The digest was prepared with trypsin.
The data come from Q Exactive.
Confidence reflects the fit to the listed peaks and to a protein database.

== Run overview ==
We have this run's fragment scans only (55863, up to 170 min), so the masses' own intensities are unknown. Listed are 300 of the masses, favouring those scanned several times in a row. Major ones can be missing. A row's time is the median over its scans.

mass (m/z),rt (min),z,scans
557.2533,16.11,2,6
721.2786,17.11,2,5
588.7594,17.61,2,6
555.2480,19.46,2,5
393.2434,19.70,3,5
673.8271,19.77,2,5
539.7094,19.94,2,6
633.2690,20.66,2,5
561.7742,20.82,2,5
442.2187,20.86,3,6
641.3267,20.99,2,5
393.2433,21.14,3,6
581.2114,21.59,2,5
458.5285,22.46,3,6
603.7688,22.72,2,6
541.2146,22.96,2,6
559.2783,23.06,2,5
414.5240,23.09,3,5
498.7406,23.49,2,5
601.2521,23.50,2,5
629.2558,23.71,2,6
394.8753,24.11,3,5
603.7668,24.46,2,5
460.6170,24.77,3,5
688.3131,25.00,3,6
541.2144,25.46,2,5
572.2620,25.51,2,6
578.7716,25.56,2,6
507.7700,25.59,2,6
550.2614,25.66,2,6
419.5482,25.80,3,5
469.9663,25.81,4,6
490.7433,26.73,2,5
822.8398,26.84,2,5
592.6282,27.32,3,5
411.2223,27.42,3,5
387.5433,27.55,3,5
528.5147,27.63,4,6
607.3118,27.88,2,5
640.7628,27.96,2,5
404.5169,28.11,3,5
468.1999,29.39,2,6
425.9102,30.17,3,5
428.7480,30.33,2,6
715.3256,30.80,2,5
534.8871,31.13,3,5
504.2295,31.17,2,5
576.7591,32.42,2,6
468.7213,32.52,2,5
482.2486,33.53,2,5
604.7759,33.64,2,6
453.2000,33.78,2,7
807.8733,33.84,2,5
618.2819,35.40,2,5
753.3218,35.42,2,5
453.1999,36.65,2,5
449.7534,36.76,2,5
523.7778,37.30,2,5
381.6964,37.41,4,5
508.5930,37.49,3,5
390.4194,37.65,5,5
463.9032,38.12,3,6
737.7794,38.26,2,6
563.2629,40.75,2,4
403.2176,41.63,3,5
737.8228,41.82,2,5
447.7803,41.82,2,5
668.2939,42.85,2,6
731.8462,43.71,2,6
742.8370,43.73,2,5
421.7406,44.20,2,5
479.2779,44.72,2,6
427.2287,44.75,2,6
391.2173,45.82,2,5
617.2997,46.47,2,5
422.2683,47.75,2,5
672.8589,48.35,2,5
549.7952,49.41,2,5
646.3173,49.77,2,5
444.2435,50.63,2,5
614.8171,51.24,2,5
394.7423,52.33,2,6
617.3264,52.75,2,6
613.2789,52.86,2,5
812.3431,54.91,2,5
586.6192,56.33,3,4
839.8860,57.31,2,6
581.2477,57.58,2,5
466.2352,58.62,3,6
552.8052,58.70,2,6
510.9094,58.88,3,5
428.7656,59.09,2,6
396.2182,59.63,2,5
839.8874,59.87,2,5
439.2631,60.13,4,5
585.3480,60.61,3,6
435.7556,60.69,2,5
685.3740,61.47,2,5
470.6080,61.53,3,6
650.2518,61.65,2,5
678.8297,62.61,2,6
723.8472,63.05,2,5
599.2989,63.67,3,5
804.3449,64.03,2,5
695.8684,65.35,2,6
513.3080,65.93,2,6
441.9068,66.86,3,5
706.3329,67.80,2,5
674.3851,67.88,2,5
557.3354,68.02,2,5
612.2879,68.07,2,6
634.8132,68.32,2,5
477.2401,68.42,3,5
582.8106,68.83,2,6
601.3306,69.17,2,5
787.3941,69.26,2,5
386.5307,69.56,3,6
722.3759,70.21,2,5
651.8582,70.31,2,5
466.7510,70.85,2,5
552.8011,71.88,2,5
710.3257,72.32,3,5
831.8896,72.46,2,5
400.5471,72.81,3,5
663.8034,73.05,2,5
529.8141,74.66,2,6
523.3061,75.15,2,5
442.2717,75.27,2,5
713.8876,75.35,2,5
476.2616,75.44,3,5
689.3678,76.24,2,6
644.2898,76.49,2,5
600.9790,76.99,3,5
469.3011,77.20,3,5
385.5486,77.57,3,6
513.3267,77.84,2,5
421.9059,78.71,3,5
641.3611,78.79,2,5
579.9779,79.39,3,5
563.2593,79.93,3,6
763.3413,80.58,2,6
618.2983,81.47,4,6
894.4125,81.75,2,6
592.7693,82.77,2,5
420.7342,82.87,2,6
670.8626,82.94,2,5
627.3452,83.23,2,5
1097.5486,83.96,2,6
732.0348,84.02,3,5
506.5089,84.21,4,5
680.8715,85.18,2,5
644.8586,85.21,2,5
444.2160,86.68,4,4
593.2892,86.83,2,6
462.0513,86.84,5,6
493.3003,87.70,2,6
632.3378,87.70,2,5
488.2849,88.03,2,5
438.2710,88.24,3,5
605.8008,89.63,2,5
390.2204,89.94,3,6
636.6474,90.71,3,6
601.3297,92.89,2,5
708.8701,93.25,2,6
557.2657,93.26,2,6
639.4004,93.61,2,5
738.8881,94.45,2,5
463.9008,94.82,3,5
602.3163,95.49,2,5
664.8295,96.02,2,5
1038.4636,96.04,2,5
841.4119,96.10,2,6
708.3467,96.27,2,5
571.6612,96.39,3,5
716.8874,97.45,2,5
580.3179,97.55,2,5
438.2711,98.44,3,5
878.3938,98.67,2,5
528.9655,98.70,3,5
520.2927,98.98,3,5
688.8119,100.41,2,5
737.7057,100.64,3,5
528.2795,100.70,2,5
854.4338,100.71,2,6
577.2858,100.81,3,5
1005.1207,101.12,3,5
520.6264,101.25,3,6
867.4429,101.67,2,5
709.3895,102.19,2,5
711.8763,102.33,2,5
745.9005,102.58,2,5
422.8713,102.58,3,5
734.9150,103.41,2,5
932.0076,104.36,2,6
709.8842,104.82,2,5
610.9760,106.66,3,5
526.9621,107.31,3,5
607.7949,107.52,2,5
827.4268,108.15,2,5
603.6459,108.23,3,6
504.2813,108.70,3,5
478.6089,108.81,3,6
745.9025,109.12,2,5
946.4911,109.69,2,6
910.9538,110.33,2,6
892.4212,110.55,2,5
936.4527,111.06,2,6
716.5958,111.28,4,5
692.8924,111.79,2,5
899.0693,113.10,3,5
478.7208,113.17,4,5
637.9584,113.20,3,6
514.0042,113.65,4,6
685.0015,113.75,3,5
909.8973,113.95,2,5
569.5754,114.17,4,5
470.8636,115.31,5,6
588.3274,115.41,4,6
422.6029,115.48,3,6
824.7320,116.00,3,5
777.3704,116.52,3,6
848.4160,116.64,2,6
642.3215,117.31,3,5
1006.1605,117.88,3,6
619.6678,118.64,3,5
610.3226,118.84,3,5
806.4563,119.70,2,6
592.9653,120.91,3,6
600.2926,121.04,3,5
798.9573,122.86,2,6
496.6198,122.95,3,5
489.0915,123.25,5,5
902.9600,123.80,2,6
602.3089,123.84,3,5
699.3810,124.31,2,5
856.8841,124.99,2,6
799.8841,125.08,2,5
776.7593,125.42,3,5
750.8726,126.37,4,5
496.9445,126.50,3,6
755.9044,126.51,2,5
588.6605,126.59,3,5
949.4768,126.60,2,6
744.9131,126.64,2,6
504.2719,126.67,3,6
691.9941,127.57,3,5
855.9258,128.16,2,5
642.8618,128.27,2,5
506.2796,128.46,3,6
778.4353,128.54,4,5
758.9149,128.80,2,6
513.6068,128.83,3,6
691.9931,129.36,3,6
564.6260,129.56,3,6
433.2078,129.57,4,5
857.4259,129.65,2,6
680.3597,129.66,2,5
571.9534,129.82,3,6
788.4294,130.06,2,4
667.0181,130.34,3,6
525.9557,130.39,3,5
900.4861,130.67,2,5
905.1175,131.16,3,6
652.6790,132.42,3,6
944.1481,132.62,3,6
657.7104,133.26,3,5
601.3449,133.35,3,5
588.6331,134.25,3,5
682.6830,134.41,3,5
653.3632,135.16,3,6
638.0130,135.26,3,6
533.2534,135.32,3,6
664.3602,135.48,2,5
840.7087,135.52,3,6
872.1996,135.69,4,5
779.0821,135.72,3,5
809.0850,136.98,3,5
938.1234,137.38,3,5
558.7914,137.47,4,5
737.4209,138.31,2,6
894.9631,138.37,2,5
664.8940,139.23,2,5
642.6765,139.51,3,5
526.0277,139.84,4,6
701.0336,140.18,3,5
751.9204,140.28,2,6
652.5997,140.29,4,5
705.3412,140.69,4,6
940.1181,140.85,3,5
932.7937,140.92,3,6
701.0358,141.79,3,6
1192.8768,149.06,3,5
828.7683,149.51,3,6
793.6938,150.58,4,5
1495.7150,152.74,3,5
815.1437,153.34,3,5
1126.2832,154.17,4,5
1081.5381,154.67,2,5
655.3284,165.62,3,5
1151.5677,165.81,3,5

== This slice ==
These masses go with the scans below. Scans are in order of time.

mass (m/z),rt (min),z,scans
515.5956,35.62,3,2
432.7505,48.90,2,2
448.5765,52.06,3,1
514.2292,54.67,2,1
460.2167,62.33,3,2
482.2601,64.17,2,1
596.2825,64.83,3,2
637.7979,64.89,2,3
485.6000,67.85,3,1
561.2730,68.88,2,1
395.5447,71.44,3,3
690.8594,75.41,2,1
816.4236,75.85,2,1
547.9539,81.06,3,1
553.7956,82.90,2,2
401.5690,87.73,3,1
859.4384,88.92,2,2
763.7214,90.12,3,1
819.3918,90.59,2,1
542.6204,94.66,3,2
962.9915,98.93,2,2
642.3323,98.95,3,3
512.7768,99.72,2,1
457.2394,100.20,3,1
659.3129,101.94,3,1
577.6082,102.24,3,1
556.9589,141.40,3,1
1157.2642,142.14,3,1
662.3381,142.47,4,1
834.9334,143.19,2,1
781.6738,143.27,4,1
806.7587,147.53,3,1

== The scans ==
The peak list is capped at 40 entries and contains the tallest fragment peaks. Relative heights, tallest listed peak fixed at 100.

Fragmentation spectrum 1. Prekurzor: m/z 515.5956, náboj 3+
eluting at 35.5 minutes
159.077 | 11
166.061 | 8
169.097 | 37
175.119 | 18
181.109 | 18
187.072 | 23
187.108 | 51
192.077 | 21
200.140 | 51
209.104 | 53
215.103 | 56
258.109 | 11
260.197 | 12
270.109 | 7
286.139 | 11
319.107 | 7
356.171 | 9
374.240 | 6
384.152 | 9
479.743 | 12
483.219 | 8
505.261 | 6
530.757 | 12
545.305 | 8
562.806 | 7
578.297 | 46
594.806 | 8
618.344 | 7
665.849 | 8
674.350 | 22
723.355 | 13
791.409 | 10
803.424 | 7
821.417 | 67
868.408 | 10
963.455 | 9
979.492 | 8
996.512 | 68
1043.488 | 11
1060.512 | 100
Best candidate: VDAAKPGDNVGM[Oxidation]NIK (confident)
Labelled peaks: 159.077 (internal DA-CO); 187.072 (internal DA); 187.108 (a2); 200.140 (internal AK); 215.103 (b2); 258.109 (internal DAA); 260.197 (y2); 270.109 (internal PGD); 286.139 (b3); 319.107 (internal GM[Oxidation]N); 374.240 (y3); 384.152 (internal PGDN); 483.219 (internal PGDNV); 530.757 (y10^2); 562.806 (y11-CH4SO^2); 578.297 (y5); 594.806 (y11^2); 665.849 (y13^2); 723.355 (y14^2); 791.409 (y7); 868.408 (b9); 963.455 (y9); 996.512 (y10-CH4SO); 1043.488 (y10-NH3); 1060.512 (y10)

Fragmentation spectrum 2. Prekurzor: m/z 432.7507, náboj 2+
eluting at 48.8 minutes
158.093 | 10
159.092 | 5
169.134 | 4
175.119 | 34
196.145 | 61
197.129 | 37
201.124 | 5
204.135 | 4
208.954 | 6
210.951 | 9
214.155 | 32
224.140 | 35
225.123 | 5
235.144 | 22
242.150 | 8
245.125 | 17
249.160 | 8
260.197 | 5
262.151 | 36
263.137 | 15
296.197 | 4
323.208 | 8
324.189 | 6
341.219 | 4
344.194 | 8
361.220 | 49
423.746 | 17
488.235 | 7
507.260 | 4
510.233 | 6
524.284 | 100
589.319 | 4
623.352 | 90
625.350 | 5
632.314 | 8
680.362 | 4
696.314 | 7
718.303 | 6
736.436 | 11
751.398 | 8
Best candidate: QLVYVSR (confident)
Labelled peaks: 158.093 (y1-NH3); 175.119 (y1); 214.155 (a2); 224.140 (b2-H2O); 225.123 (b2-NH3); 235.144 (internal VY-CO); 242.150 (b2); 245.125 (y2-NH3); 262.151 (y2); 263.137 (internal VY); 323.208 (b3-H2O); 324.189 (b3-NH3); 341.219 (b3); 344.194 (y3-NH3); 361.220 (y3); 423.746 (parent-H2O^2); 507.260 (y4-NH3); 524.284 (y4); 623.352 (y5); 736.436 (y6)

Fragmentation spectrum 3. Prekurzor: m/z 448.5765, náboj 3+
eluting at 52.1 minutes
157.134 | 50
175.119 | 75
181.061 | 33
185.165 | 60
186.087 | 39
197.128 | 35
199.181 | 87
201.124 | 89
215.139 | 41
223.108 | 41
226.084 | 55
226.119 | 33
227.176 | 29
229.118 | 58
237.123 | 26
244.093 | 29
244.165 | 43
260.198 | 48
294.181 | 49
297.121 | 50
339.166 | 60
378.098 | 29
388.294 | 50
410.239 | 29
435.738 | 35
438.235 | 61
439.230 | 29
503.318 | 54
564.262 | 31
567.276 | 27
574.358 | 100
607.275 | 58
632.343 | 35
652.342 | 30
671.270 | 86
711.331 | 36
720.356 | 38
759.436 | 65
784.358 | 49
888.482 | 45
Best candidate: QDLVEGQADKLK (confident)
Labelled peaks: 226.084 (b2-H2O); 244.093 (b2); 260.198 (y2); 339.166 (b3-H2O); 388.294 (y3); 435.738 (y8-H2O^2); 438.235 (b4-H2O); 503.318 (y4); 567.276 (b5-H2O); 574.358 (y5); 759.436 (y7); 888.482 (y8)

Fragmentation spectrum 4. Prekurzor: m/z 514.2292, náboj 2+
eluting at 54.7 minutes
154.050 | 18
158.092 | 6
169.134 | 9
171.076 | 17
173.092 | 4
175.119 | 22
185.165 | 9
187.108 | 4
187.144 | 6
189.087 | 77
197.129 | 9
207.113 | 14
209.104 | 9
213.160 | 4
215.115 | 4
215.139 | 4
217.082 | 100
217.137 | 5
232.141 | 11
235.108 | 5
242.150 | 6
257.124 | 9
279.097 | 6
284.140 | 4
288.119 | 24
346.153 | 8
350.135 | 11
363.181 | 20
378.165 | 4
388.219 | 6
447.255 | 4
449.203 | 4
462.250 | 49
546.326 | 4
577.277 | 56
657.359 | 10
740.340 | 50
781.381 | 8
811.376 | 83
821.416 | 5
Best candidate: SEAYDVMGR (confident)
Labelled peaks: 158.092 (y1-NH3); 175.119 (y1); 189.087 (a2); 207.113 (internal AY-CO); 215.115 (y2-NH3); 217.082 (b2); 232.141 (y2); 235.108 (internal AY); 279.097 (internal YD); 288.119 (b3); 346.153 (y3-NH3); 350.135 (internal AYD); 363.181 (y3); 378.165 (internal YDV); 449.203 (internal AYDV); 462.250 (y4); 577.277 (y5); 740.340 (y6); 811.376 (y7)

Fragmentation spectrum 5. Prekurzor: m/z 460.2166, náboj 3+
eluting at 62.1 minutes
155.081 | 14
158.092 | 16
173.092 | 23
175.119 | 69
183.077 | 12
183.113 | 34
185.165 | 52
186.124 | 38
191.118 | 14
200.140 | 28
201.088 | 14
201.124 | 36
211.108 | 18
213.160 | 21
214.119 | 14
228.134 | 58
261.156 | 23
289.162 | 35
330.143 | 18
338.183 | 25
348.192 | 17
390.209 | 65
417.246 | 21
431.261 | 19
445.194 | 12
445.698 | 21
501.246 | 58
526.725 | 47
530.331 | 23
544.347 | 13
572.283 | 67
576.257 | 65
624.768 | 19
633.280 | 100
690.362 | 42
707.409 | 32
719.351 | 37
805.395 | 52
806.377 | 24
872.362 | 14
Best candidate: INVYYNEATGGR, carrying a sodium ion in place of a proton (+21.982 Da) at an undetermined site (probable)
Labelled peaks: 155.081 (internal AT-H2O); 158.092 (y1-NH3); 173.092 (internal AT); 175.119 (y1); 186.124 (internal NV-CO); 200.140 (a2); 211.108 (b2-NH3); 214.119 (internal NV); 228.134 (b2); 289.162 (y3); 390.209 (y4); 445.194 (y8^2); 526.725 (y9^2); 576.257 (y10^2); 624.768 (y11-NH3^2); 633.280 (y11^2)

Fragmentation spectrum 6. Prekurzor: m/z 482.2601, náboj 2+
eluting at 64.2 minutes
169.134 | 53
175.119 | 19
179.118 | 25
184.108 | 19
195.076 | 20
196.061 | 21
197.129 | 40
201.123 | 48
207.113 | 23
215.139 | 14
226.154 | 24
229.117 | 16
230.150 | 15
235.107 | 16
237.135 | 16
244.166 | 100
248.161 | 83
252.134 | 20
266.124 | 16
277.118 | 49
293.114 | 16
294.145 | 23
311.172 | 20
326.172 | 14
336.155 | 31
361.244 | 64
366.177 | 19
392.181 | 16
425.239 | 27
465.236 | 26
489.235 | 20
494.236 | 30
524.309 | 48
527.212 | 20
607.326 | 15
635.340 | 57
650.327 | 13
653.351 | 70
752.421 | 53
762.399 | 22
Best candidate: NPVEYLTK (confident)
Labelled peaks: 169.134 (internal PV-CO); 184.108 (a2); 195.076 (b2-NH3); 197.129 (internal PV); 201.123 (internal VE-CO); 215.139 (internal LT); 229.117 (internal VE); 230.150 (y2-H2O); 248.161 (y2); 293.114 (internal EY); 294.145 (b3-NH3); 311.172 (b3); 326.172 (internal PVE); 361.244 (y3); 392.181 (internal VEY); 425.239 (y7^2); 489.235 (internal PVEY); 524.309 (y4); 635.340 (y5-H2O); 653.351 (y5); 752.421 (y6)

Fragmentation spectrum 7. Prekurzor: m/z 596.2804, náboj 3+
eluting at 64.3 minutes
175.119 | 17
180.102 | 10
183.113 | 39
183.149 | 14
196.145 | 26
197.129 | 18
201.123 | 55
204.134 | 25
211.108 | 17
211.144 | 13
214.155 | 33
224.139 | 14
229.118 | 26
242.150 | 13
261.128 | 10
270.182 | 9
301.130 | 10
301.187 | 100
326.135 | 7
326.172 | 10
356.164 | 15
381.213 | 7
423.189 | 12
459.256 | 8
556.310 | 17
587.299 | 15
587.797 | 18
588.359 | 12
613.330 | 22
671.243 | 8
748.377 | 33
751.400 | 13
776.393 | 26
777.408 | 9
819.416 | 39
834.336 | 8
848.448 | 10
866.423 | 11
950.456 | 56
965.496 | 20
Best candidate: EVDPLVYHM[Oxidation]AAEDPGK (possible)
Labelled peaks: 201.123 (a2); 204.134 (y2); 211.108 (b2-H2O); 229.118 (b2); 301.187 (y3); 326.135 (b3-H2O); 326.172 (internal DPL); 423.189 (b4-H2O)

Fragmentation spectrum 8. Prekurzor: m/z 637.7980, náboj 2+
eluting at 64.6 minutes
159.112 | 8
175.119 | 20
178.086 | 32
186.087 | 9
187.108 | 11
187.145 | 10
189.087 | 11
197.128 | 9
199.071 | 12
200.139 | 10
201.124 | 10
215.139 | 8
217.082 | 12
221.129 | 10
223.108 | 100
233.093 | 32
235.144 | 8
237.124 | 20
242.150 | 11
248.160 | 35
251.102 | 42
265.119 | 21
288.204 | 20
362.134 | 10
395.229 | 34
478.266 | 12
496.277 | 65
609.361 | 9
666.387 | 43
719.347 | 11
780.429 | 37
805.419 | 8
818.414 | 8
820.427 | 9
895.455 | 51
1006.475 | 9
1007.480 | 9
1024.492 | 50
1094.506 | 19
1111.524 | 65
Best candidate: YSEDNGLTFTK (confident)
Labelled peaks: 187.145 (internal LT-CO); 189.087 (internal SE-CO); 197.128 (internal LT-H2O); 199.071 (internal SE-H2O); 215.139 (internal LT); 217.082 (internal SE); 223.108 (a2); 233.093 (b2-H2O); 248.160 (y2); 251.102 (b2); 362.134 (b3-H2O); 395.229 (y3); 478.266 (y4-H2O); 496.277 (y4); 609.361 (y5); 666.387 (y6); 780.429 (y7); 895.455 (y8); 1006.475 (y9-H2O); 1007.480 (y9-NH3); 1024.492 (y9); 1094.506 (y10-NH3); 1111.524 (y10)

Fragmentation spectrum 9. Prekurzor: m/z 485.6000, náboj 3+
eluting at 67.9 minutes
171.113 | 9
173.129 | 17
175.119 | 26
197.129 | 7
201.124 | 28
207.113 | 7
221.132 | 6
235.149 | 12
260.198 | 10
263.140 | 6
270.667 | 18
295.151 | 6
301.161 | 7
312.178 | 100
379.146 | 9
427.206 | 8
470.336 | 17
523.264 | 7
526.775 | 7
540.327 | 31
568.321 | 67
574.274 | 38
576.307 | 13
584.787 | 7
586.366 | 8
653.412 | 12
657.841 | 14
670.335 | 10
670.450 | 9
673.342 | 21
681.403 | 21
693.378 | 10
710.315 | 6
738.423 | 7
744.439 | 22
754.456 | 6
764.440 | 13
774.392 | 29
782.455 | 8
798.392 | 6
Best candidate: SGRAPVITVFDHR (confident)
Labelled peaks: 173.129 (internal TV-CO); 175.119 (y1); 197.129 (internal PV); 201.124 (internal TV); 295.151 (y2-NH3); 301.161 (b3); 312.178 (y2); 427.206 (y3); 540.327 (a6); 568.321 (b6); 574.274 (y4); 653.412 (a7); 673.342 (y5); 681.403 (b7); 754.456 (a8); 764.440 (b8-H2O); 774.392 (y6); 782.455 (b8)

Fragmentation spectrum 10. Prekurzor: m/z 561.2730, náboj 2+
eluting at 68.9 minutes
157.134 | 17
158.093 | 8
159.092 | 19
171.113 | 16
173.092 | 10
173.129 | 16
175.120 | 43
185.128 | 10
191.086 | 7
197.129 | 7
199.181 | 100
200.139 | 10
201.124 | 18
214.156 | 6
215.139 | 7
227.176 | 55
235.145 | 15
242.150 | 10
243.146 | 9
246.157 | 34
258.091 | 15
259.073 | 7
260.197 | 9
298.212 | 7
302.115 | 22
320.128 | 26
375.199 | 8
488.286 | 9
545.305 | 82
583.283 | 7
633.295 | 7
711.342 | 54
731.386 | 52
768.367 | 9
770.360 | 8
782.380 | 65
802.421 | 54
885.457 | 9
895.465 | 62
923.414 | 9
Best candidate: ATM[Oxidation]AWGLEAR (confident)
Labelled peaks: 158.093 (y1-NH3); 159.092 (immonium W); 173.092 (b2); 175.120 (y1); 246.157 (y2); 302.115 (b3-H2O); 320.128 (b3); 375.199 (y3); 488.286 (y4); 545.305 (y5); 731.386 (y6); 802.421 (y7); 885.457 (y8-CH4SO)

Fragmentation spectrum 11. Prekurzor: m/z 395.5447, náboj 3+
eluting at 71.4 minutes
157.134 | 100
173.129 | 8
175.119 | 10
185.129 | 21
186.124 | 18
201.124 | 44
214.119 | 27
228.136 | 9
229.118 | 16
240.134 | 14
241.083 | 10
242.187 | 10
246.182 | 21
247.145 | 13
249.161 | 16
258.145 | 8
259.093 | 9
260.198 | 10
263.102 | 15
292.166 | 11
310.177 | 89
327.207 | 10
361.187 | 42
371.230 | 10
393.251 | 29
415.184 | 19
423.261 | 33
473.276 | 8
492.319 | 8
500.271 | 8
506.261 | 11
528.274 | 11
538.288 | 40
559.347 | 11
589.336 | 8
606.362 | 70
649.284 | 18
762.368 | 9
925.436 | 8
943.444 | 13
Best candidate: IKEEFDLYK (confident)
Labelled peaks: 242.187 (b2); 292.166 (y2-H2O); 310.177 (y2); 371.230 (b3); 423.261 (y3); 500.271 (b4); 538.288 (y4); 762.368 (b6); 925.436 (y7-H2O); 943.444 (y7)

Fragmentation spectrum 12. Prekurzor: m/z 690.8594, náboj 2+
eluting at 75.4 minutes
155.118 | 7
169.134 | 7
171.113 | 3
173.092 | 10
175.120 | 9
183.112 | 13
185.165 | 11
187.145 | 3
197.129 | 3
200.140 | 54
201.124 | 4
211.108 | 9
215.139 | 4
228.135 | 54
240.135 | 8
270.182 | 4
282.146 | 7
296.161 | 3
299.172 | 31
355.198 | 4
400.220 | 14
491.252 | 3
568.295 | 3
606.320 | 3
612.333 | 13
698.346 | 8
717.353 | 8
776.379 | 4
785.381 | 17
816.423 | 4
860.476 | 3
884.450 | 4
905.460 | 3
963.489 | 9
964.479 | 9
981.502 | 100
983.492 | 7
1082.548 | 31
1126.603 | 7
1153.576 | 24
Best candidate: NLATPVSTSSFTR (confident)
Labelled peaks: 169.134 (internal PV-CO); 173.092 (internal AT); 175.120 (y1); 197.129 (internal PV); 200.140 (a2); 211.108 (b2-NH3); 228.135 (b2); 282.146 (b3-NH3); 299.172 (b3); 400.220 (b4); 491.252 (y9^2); 568.295 (y11-H2O^2); 698.346 (y6); 785.381 (y7); 884.450 (y8); 963.489 (y9-H2O); 964.479 (y9-NH3); 981.502 (y9); 1082.548 (y10)

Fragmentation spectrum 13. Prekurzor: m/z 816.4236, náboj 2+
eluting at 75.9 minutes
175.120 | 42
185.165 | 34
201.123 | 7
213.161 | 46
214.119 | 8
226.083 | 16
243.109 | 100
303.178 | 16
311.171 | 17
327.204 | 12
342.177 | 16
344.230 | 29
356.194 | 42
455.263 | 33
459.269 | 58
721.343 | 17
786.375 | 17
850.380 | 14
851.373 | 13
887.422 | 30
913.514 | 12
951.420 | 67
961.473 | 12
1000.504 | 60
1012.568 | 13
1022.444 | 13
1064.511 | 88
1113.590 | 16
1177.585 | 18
Best candidate: IVNQILTEM[Oxidation]DGVGAR (confident)
Labelled peaks: 175.120 (y1); 185.165 (a2); 213.161 (b2); 214.119 (internal VN); 243.109 (internal NQ); 303.178 (y3); 327.204 (b3); 342.177 (internal VNQ); 356.194 (internal NQI); 455.263 (b4); 459.269 (y5); 786.375 (y8-CH4SO); 850.380 (y8); 887.422 (y9-CH4SO); 951.420 (y9); 1000.504 (y10-CH4SO); 1064.511 (y10); 1113.590 (y11-CH4SO); 1177.585 (y11)

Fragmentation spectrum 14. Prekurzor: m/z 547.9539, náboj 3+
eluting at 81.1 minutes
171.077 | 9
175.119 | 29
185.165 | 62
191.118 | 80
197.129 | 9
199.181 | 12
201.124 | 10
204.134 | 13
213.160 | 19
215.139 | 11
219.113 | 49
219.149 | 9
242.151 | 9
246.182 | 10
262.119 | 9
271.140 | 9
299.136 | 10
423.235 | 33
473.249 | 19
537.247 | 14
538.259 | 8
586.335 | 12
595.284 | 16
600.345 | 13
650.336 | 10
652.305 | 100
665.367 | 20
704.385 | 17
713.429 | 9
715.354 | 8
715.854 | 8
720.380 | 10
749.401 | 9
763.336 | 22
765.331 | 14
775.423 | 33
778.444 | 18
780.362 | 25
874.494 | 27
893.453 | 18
Best candidate: VIKNFM[Oxidation]IQGGDFTR (confident)
Labelled peaks: 175.119 (y1); 185.165 (a2); 213.160 (b2); 219.149 (b4-H2O^2); 242.151 (internal IQ); 262.119 (internal NF); 423.235 (y3); 537.247 (internal KNFM[Oxidation]); 538.259 (y4); 595.284 (y5); 652.305 (y6); 715.354 (y12^2); 715.854 (y12^2 M+1); 749.401 (b6); 763.336 (y7-NH3); 780.362 (y7); 893.453 (y8)

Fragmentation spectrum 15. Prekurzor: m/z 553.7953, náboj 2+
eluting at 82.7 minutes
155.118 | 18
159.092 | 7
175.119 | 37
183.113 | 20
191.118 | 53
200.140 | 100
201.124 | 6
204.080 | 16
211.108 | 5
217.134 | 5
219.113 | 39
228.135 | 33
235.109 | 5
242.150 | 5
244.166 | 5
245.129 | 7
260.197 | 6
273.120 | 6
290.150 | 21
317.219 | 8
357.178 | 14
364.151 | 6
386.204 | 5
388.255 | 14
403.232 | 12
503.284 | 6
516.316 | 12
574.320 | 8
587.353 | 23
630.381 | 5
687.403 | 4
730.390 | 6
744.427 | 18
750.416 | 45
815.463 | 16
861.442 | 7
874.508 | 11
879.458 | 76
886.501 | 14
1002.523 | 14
Best candidate: NIEYAIIDR (confident)
Labelled peaks: 175.119 (y1); 200.140 (a2); 211.108 (b2-NH3); 228.135 (b2); 235.109 (internal YA); 273.120 (y2-NH3); 290.150 (y2); 357.178 (b3); 364.151 (internal EYA); 386.204 (y3-NH3); 403.232 (y3); 516.316 (y4); 587.353 (y5); 750.416 (y6); 861.442 (y7-H2O); 879.458 (y7)

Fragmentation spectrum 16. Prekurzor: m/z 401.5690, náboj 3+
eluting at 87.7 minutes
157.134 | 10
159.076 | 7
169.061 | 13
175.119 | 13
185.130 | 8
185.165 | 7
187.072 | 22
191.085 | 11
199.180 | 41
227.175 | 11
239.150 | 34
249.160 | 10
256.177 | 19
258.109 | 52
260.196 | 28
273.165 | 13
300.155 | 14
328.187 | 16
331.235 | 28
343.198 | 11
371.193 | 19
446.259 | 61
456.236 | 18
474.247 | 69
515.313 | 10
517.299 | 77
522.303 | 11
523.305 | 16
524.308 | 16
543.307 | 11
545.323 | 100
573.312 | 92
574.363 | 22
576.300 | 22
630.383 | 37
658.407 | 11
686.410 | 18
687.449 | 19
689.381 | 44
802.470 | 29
Best candidate: VRMSVLADALK (confident)
Labelled peaks: 157.134 (internal LA-CO); 159.076 (internal AD-CO); 185.130 (internal LA); 187.072 (internal AD); 239.150 (b2-NH3); 256.177 (b2); 258.109 (internal ADA); 260.196 (y2); 300.155 (internal LAD); 331.235 (y3); 371.193 (internal LADA); 446.259 (y4); 456.236 (b4-H2O); 474.247 (b4); 517.299 (y5); 543.307 (y10-H2O^2); 545.323 (a5); 573.312 (b5); 630.383 (y6); 658.407 (a6); 686.410 (b6)

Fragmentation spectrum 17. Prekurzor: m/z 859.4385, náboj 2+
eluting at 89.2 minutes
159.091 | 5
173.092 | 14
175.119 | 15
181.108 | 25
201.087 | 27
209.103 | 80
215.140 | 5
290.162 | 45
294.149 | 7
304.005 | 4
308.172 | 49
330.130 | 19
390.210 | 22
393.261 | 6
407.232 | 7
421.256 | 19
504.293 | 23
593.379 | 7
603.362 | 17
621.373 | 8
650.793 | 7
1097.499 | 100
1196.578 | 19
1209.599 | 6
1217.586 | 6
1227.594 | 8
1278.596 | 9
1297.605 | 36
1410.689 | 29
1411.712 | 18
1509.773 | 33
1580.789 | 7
Best candidate: HAVITVPAYFNDSQR (confident)
Labelled peaks: 175.119 (y1); 181.108 (a2); 209.103 (b2); 215.140 (internal IT); 290.162 (b3-H2O); 308.172 (b3); 390.210 (y3); 393.261 (a4); 421.256 (b4); 504.293 (b5-H2O); 593.379 (a6); 603.362 (b6-H2O); 621.373 (b6); 1097.499 (y9); 1196.578 (y10); 1297.605 (y11); 1410.689 (y12); 1509.773 (y13); 1580.789 (y14)

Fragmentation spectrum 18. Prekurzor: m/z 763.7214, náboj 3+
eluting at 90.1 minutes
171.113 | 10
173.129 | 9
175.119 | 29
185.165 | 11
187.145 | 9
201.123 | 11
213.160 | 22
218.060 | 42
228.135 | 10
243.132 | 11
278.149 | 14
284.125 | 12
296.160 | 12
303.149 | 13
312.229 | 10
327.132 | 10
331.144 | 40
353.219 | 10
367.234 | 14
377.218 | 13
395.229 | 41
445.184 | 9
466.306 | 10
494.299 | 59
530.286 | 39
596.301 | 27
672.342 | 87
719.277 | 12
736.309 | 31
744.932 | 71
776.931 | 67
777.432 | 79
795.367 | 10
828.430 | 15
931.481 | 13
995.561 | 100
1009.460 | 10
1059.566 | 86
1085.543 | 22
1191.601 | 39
Best candidate: C[Carbamidomethyl]GINYQPPTVVPGGDLAKVM[Oxidation]R selected as M+1 (possible); alternatively C[Carbamidomethyl]GINYQPPTVVP[Oxidation]GGDLAKVMR selected as M+1 (possible)
Labelled peaks (first sequence): 175.119 (y1); 218.060 (b2); 278.149 (internal PPT-H2O); 296.160 (internal PPT); 303.149 (a3); 327.132 (internal PGGD); 331.144 (b3); 353.219 (internal VVPG); 395.229 (internal PPTV); 445.184 (b4); 494.299 (internal PPTVV); 530.286 (y10^2); 719.277 (b6-NH3); 736.309 (b6); 744.932 (y15-CH4SO^2); 776.931 (y15^2); 777.432 (y15^2 M+1); 995.561 (y10-CH4SO); 1059.566 (y10)

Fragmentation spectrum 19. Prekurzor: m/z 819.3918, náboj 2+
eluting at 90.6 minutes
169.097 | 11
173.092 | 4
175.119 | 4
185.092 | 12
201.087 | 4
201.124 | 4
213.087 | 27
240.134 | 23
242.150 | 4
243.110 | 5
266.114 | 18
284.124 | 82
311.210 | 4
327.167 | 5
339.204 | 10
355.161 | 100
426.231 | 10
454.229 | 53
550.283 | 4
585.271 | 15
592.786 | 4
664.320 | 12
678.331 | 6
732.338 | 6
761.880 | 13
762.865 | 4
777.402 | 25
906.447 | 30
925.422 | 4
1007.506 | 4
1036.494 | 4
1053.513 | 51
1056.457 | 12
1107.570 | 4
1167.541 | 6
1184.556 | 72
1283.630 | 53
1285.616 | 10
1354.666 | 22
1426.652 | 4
Best candidate: DPAAVMFEINSC[Carbamidomethyl]RK (confident)
Labelled peaks: 169.097 (internal PA); 185.092 (a2); 213.087 (b2); 240.134 (internal PAA); 242.150 (internal AAV); 266.114 (b3-H2O); 284.124 (b3); 327.167 (a4); 339.204 (internal PAAV); 355.161 (b4); 454.229 (b5); 550.283 (y4); 585.271 (b6); 592.786 (y9^2); 664.320 (y5); 732.338 (b7); 761.880 (y13^2); 777.402 (y6); 906.447 (y7); 1036.494 (y8-NH3); 1053.513 (y8); 1167.541 (y9-NH3); 1184.556 (y9); 1283.630 (y10); 1354.666 (y11)

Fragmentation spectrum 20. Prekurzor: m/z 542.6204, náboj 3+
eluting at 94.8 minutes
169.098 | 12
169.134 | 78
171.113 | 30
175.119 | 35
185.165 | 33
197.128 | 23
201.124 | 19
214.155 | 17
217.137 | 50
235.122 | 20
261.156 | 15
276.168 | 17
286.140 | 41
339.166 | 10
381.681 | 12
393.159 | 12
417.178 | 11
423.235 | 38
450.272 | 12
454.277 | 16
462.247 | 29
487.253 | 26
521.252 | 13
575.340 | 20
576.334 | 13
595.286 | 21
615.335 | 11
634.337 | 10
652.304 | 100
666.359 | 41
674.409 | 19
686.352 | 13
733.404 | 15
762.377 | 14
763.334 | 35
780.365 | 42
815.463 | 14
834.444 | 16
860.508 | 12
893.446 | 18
Compared with scan 14, this peptide measures about 16.00 Da lighter. Shared peaks include scan 14's y1, y3, y5, y6, y7 and y8. Shifted by that mass: that scan's b6 to 733.404.
Best candidate: VIKNFMIQGGDFTR (confident)
Labelled peaks: 175.119 (y1); 185.165 (a2); 276.168 (y2); 381.681 (y7-H2O^2); 393.159 (internal NFM); 423.235 (y3); 521.252 (internal KNFM); 595.286 (y5); 652.304 (y6); 733.404 (b6); 763.334 (y7-NH3); 780.365 (y7); 893.446 (y8)

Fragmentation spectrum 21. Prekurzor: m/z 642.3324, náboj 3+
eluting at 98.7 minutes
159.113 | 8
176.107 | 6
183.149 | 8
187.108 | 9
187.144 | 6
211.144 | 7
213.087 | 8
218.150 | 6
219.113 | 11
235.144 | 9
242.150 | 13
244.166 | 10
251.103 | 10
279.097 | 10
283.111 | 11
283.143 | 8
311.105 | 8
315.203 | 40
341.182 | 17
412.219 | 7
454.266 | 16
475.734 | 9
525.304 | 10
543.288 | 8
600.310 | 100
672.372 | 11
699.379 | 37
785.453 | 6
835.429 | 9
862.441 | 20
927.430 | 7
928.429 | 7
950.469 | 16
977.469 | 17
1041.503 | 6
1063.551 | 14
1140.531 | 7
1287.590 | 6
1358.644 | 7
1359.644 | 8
Best candidate: IPDKLAFYDYVGNNPAK (confident)
Labelled peaks: 183.149 (a2); 211.144 (b2); 213.087 (internal PD); 218.150 (y2); 219.113 (internal AF); 251.103 (internal YD-CO); 279.097 (internal YD); 315.203 (y3); 341.182 (internal PDK); 412.219 (y4-NH3); 454.266 (b4); 525.304 (internal PDKLA); 543.288 (y5); 600.310 (y6); 672.372 (internal PDKLAF); 699.379 (y7); 785.453 (b7); 862.441 (y8); 977.469 (y9); 1063.551 (b9); 1140.531 (y10); 1287.590 (y11); 1358.644 (y12); 1359.644 (y12 M+1)

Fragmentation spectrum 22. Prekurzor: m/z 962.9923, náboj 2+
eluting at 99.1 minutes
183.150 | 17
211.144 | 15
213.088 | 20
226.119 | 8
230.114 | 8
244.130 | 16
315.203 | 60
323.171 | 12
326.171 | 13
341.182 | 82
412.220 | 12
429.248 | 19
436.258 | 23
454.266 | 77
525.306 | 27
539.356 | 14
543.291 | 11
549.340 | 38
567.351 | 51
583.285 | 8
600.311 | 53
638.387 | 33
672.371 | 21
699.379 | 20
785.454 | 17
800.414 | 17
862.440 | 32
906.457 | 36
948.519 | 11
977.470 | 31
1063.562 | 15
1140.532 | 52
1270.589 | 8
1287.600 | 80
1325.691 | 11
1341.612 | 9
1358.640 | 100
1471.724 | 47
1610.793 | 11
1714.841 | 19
The same neutral mass as scan 21, at another charge and at about the same time. Shared peaks include that scan's y5, y6, y7, y8, y9, y10, y11 and y12.
Best candidate: IPDKLAFYDYVGNNPAK (confident)
Labelled peaks: 183.150 (a2); 211.144 (b2); 213.088 (internal PD); 244.130 (internal DK); 315.203 (y3); 326.171 (b3); 341.182 (internal PDK); 412.220 (y4-NH3); 429.248 (y4); 436.258 (b4-H2O); 454.266 (b4); 525.306 (internal PDKLA); 539.356 (a5); 543.291 (y5); 549.340 (b5-H2O); 567.351 (b5); 583.285 (y6-NH3); 600.311 (y6); 638.387 (b6); 672.371 (internal PDKLAF); 699.379 (y7); 785.454 (b7); 800.414 (y14^2); 862.440 (y8); 906.457 (y16^2); 948.519 (b8); 977.470 (y9); 1140.532 (y10); 1270.589 (y11-NH3); 1287.600 (y11); 1325.691 (b11); 1341.612 (y12-NH3); 1358.640 (y12); 1471.724 (y13); 1610.793 (b14); 1714.841 (y15)

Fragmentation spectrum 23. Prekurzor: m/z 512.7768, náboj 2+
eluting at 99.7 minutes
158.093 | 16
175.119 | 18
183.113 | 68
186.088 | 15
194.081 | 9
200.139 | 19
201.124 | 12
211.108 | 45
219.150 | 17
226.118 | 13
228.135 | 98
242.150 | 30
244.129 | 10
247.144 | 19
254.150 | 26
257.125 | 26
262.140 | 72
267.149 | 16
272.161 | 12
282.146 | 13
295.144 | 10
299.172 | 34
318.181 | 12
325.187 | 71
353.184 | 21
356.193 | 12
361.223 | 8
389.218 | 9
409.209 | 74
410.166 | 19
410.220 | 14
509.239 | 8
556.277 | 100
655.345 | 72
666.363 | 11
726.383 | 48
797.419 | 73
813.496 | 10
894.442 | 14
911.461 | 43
Best candidate: LNAAVFFDK (confident)
Labelled peaks: 158.093 (internal NA-CO); 186.088 (internal NA); 200.139 (a2); 211.108 (b2-NH3); 219.150 (internal VF-CO); 228.135 (b2); 242.150 (internal AAV); 244.129 (y2-H2O); 247.144 (internal VF); 257.125 (internal NAA); 262.140 (y2); 267.149 (internal FF-CO); 282.146 (b3-NH3); 295.144 (internal FF); 299.172 (b3); 318.181 (internal AVF); 353.184 (b4-NH3); 356.193 (internal NAAV); 389.218 (internal AAVF); 409.209 (y3); 509.239 (internal VFFD); 556.277 (y4); 655.345 (y5); 726.383 (y6); 797.419 (y7); 894.442 (y8-NH3); 911.461 (y8)

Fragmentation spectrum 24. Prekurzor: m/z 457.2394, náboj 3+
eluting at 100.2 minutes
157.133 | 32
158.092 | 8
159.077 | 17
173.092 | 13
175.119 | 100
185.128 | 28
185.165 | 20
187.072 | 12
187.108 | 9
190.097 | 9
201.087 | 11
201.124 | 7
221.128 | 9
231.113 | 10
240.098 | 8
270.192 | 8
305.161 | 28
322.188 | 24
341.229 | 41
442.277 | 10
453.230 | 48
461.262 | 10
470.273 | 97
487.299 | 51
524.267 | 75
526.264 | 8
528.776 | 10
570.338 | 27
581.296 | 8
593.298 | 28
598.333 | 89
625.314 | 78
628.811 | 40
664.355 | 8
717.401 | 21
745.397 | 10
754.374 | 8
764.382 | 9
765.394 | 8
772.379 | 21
Best candidate: R[Methyl]VAEQFTAMFR (probable)
Labelled peaks: 158.092 (y1-NH3); 173.092 (internal TA); 175.119 (y1); 201.087 (internal AE); 270.192 (b2); 305.161 (y2-NH3); 322.188 (y2); 341.229 (b3); 442.277 (a4); 453.230 (y3); 470.273 (b4); 524.267 (y4); 570.338 (a5); 581.296 (b5-NH3); 598.333 (b5); 625.314 (y5); 717.401 (a6); 745.397 (b6); 754.374 (y6-H2O); 772.379 (y6)

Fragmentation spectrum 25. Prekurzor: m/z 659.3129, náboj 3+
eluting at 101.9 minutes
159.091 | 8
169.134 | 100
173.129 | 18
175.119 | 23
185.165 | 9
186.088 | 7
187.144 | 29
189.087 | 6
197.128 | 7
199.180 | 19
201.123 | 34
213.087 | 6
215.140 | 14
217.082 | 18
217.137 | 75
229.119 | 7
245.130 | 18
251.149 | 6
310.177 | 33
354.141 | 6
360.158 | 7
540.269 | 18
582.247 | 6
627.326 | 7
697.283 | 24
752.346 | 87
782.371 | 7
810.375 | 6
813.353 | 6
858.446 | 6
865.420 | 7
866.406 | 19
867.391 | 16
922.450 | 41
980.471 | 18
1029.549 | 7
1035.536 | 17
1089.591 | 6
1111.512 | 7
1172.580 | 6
Best candidate: LMDIDSEHLGIPDTEYK (confident)
Labelled peaks: 189.087 (internal SE-CO); 201.123 (internal DI-CO); 213.087 (internal PD); 217.082 (internal SE); 217.137 (a2); 229.119 (internal DI); 245.130 (b2); 251.149 (internal HL); 310.177 (y2); 354.141 (internal SEH); 360.158 (b3); 540.269 (y4); 752.346 (y6); 865.420 (y7); 866.406 (y15^2); 922.450 (y8); 1035.536 (y9); 1111.512 (b10); 1172.580 (y10)

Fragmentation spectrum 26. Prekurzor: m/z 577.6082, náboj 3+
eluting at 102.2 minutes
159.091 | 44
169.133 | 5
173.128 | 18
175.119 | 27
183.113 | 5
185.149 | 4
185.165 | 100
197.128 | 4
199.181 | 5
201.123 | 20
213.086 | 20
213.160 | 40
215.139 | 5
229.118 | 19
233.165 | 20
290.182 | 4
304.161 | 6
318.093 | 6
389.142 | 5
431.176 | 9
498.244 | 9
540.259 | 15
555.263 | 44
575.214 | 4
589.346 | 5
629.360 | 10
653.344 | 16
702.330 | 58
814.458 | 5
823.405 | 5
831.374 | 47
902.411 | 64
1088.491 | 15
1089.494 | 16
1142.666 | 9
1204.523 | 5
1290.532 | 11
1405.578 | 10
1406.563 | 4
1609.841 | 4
Best candidate: IVLDSDWAEFGGHER (confident)
Labelled peaks: 159.091 (immonium W); 175.119 (y1); 185.165 (a2); 201.123 (internal LD-CO); 213.160 (b2); 229.118 (internal LD); 304.161 (y2); 318.093 (internal DSD); 389.142 (internal SDW); 431.176 (internal LDSD); 498.244 (y4); 555.263 (y5); 702.330 (y6); 831.374 (y7); 902.411 (y8); 1088.491 (y9); 1089.494 (y9 M+1); 1405.578 (y12)

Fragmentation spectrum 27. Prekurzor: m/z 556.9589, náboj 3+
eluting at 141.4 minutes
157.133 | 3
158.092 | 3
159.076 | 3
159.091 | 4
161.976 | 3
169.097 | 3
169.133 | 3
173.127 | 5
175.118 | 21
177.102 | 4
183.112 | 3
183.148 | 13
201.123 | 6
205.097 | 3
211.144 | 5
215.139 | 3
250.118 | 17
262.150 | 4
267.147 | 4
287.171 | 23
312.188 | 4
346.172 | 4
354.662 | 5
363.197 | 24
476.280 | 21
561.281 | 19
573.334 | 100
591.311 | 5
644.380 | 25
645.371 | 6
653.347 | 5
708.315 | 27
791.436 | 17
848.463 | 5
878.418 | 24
Best candidate: LH[Oxidation]FFM[Oxidation]IGFAPLTSR (likely)
Labelled peaks: 158.092 (y1-NH3); 169.097 (internal AP); 175.118 (y1); 177.102 (internal GF-CO); 183.148 (internal PL-CO); 205.097 (internal GF); 211.144 (internal PL); 215.139 (internal LT); 262.150 (y2); 267.147 (b2); 287.171 (y5^2); 346.172 (y3-NH3); 354.662 (b5^2); 363.197 (y3); 476.280 (y4); 561.281 (b4); 573.334 (y5); 708.315 (b5); 791.436 (y7); 848.463 (y8); 878.418 (b7)

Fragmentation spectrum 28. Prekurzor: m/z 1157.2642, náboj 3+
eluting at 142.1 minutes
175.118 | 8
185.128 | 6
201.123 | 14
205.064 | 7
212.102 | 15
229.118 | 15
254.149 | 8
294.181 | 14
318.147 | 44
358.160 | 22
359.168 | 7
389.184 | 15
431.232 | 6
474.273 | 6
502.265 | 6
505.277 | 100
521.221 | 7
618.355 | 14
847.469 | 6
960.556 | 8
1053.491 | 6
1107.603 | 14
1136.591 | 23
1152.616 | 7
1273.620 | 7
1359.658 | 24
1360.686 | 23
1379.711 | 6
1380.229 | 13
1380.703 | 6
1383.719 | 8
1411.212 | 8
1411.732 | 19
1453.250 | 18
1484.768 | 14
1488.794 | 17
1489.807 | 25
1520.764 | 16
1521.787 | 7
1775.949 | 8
Best candidate: LAMIAFGGM[Oxidation]MQHYLLTGKGPVQ[Deamidated]FITQIPNFK selected as M+1 (likely)
Labelled peaks: 185.128 (b2); 254.149 (internal GPV); 294.181 (y2); 359.168 (internal PNF); 505.277 (y4); 618.355 (y5); 847.469 (y7); 960.556 (y8); 1107.603 (y9); 1411.732 (y25^2); 1489.807 (y13); 1520.764 (y27^2); 1775.949 (y16)

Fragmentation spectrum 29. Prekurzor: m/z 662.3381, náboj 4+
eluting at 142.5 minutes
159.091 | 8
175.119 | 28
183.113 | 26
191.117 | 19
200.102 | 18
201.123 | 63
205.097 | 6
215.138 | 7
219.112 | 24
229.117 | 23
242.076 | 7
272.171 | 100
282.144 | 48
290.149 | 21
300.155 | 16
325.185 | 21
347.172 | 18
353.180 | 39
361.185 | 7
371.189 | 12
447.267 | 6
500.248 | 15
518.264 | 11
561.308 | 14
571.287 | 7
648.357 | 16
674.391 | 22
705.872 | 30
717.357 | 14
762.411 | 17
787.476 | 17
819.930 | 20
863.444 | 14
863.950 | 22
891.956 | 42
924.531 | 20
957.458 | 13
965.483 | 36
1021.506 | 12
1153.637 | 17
Best candidate: EVAAFAQFGSDLDAATQHLLNRGSK (confident)
Labelled peaks: 191.117 (internal AF-CO); 200.102 (internal AQ); 201.123 (a2); 205.097 (internal FG); 219.112 (internal AF); 229.117 (b2); 282.144 (b3-H2O); 290.149 (internal AAF); 300.155 (b3); 347.172 (internal FAQ); 353.180 (b4-H2O); 361.185 (internal AAFA); 371.189 (b4); 447.267 (y4); 500.248 (b5-H2O); 518.264 (b5); 561.308 (y5); 571.287 (b6-H2O); 648.357 (y12^2); 674.391 (y6); 705.872 (y13^2); 717.357 (b7); 762.411 (y14^2); 787.476 (y7); 819.930 (y15^2); 863.444 (y16^2); 863.950 (y16^2 M+1); 891.956 (y17^2); 924.531 (y8); 965.483 (y18^2); 1153.637 (y10)

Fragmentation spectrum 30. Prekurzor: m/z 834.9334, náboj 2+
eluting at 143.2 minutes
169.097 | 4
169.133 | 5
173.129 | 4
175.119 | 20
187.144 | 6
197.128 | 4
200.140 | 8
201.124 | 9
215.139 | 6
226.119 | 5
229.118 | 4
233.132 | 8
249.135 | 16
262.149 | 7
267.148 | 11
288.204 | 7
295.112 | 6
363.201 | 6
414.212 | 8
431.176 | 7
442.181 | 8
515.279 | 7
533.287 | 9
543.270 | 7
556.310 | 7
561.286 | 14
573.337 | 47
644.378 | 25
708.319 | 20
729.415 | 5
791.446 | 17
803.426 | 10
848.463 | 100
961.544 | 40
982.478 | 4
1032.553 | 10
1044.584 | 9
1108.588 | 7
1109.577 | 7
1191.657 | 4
Best candidate: LH[Oxidation]FFM[Oxidation]IGFAPLTSR (likely)
Labelled peaks: 169.097 (internal AP); 175.119 (y1); 187.144 (internal LT-CO); 197.128 (internal LT-H2O); 215.139 (internal LT); 249.135 (b2-H2O); 262.149 (y2); 267.148 (b2); 295.112 (internal FM[Oxidation]); 363.201 (y3); 414.212 (b3); 442.181 (internal FFM[Oxidation]); 533.287 (a4); 543.270 (b4-H2O); 556.310 (y5-NH3); 561.286 (b4); 573.337 (y5); 644.378 (y6); 708.319 (b5); 791.446 (y7); 848.463 (y8); 961.544 (y9); 1044.584 (y10-CH4SO); 1108.588 (y10); 1191.657 (y11-CH4SO)

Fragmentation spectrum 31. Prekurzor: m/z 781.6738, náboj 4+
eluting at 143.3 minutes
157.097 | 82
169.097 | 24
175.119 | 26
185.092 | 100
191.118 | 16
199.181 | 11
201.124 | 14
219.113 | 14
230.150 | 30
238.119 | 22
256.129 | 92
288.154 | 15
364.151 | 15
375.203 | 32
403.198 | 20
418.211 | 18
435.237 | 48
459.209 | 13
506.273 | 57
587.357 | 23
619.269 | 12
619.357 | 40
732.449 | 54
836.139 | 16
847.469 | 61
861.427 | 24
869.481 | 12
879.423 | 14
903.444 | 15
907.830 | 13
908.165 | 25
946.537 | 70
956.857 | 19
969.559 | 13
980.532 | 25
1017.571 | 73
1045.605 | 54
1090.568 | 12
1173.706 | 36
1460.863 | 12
Best candidate: SPAFTELETKPSIFETGIKVVDLLAPYR selected as M+2 (probable)
Labelled peaks: 157.097 (a2); 169.097 (internal PA); 175.119 (y1); 185.092 (b2); 191.118 (internal AF-CO); 201.124 (internal SI); 219.113 (internal AF); 230.150 (internal TK); 238.119 (b3-H2O); 256.129 (b3); 375.203 (a4); 403.198 (b4); 418.211 (y3-NH3); 435.237 (y3); 506.273 (y4); 587.357 (y10^2); 619.357 (y5); 847.469 (y7); 946.537 (y8); 1045.605 (y9); 1173.706 (y10)

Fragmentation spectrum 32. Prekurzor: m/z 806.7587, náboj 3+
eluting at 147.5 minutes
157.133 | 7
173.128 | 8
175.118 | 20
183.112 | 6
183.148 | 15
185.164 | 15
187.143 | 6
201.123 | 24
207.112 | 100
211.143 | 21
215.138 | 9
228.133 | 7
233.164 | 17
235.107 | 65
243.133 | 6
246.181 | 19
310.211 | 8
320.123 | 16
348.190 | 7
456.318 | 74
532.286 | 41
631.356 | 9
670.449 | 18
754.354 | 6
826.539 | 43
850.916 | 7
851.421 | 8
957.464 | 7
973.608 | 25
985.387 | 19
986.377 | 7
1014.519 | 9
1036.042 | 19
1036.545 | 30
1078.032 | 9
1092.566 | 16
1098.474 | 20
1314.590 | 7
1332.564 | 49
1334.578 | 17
Best candidate: SFIGTDAFQEVDIFGVTLPIVK, carrying a sodium ion in place of a proton (+21.982 Da) at an undetermined site (possible)
Labelled peaks: 173.128 (internal VT-CO); 183.112 (internal VT-H2O); 183.148 (internal LP-CO); 187.143 (internal TL-CO); 201.123 (internal VT); 207.112 (a2); 211.143 (internal LP); 215.138 (internal TL); 235.107 (b2); 246.181 (y2); 310.211 (internal PIV); 348.190 (b3); 456.318 (y4); 670.449 (y6); 826.539 (y8); 973.608 (y9); 1036.042 (y19^2); 1036.545 (y19^2 M+1); 1332.564 (b12)

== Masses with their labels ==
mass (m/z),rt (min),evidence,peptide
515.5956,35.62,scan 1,VDAAKPGDNVGM[Oxidation]NIK
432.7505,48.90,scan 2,QLVYVSR
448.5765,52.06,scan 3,QDLVEGQADKLK
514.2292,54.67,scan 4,SEAYDVMGR
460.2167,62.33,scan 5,"INVYYNEATGGR plus a sodium ion in place of a proton (+21.982 Da), site not determined"
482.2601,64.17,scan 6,NPVEYLTK
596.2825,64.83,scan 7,EVDPLVYHM[Oxidation]AAEDPGK (uncertain)
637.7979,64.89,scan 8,YSEDNGLTFTK
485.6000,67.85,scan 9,SGRAPVITVFDHR
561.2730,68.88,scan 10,ATM[Oxidation]AWGLEAR
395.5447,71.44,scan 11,IKEEFDLYK
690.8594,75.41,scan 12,NLATPVSTSSFTR
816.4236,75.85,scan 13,IVNQILTEM[Oxidation]DGVGAR
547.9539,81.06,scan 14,VIKNFM[Oxidation]IQGGDFTR
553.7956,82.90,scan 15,NIEYAIIDR
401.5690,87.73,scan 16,VRMSVLADALK
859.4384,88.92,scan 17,HAVITVPAYFNDSQR
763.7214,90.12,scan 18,C[Carbamidomethyl]GINYQPPTVVPGGDLAKVM[Oxidation]R selected as M+1 (site uncertain)
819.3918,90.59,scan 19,DPAAVMFEINSC[Carbamidomethyl]RK
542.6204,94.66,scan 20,VIKNFMIQGGDFTR
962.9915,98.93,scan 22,IPDKLAFYDYVGNNPAK
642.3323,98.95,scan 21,IPDKLAFYDYVGNNPAK
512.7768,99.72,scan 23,LNAAVFFDK
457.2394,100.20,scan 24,R[Methyl]VAEQFTAMFR
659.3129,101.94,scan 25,LMDIDSEHLGIPDTEYK
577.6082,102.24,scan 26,IVLDSDWAEFGGHER
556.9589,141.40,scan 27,LH[Oxidation]FFM[Oxidation]IGFAPLTSR (uncertain)
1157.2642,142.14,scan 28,LAMIAFGGM[Oxidation]MQHYLLTGKGPVQ[Deamidated]FITQIPNFK selected as M+1 (uncertain)
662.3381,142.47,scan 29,EVAAFAQFGSDLDAATQHLLNRGSK
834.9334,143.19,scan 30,LH[Oxidation]FFM[Oxidation]IGFAPLTSR (uncertain)
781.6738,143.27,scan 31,SPAFTELETKPSIFETGIKVVDLLAPYR selected as M+2
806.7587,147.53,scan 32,SFIGTDAFQEVDIFGVTLPIVK with a sodium ion in place of a proton (+21.982 Da) (unlocalised) (only a guess)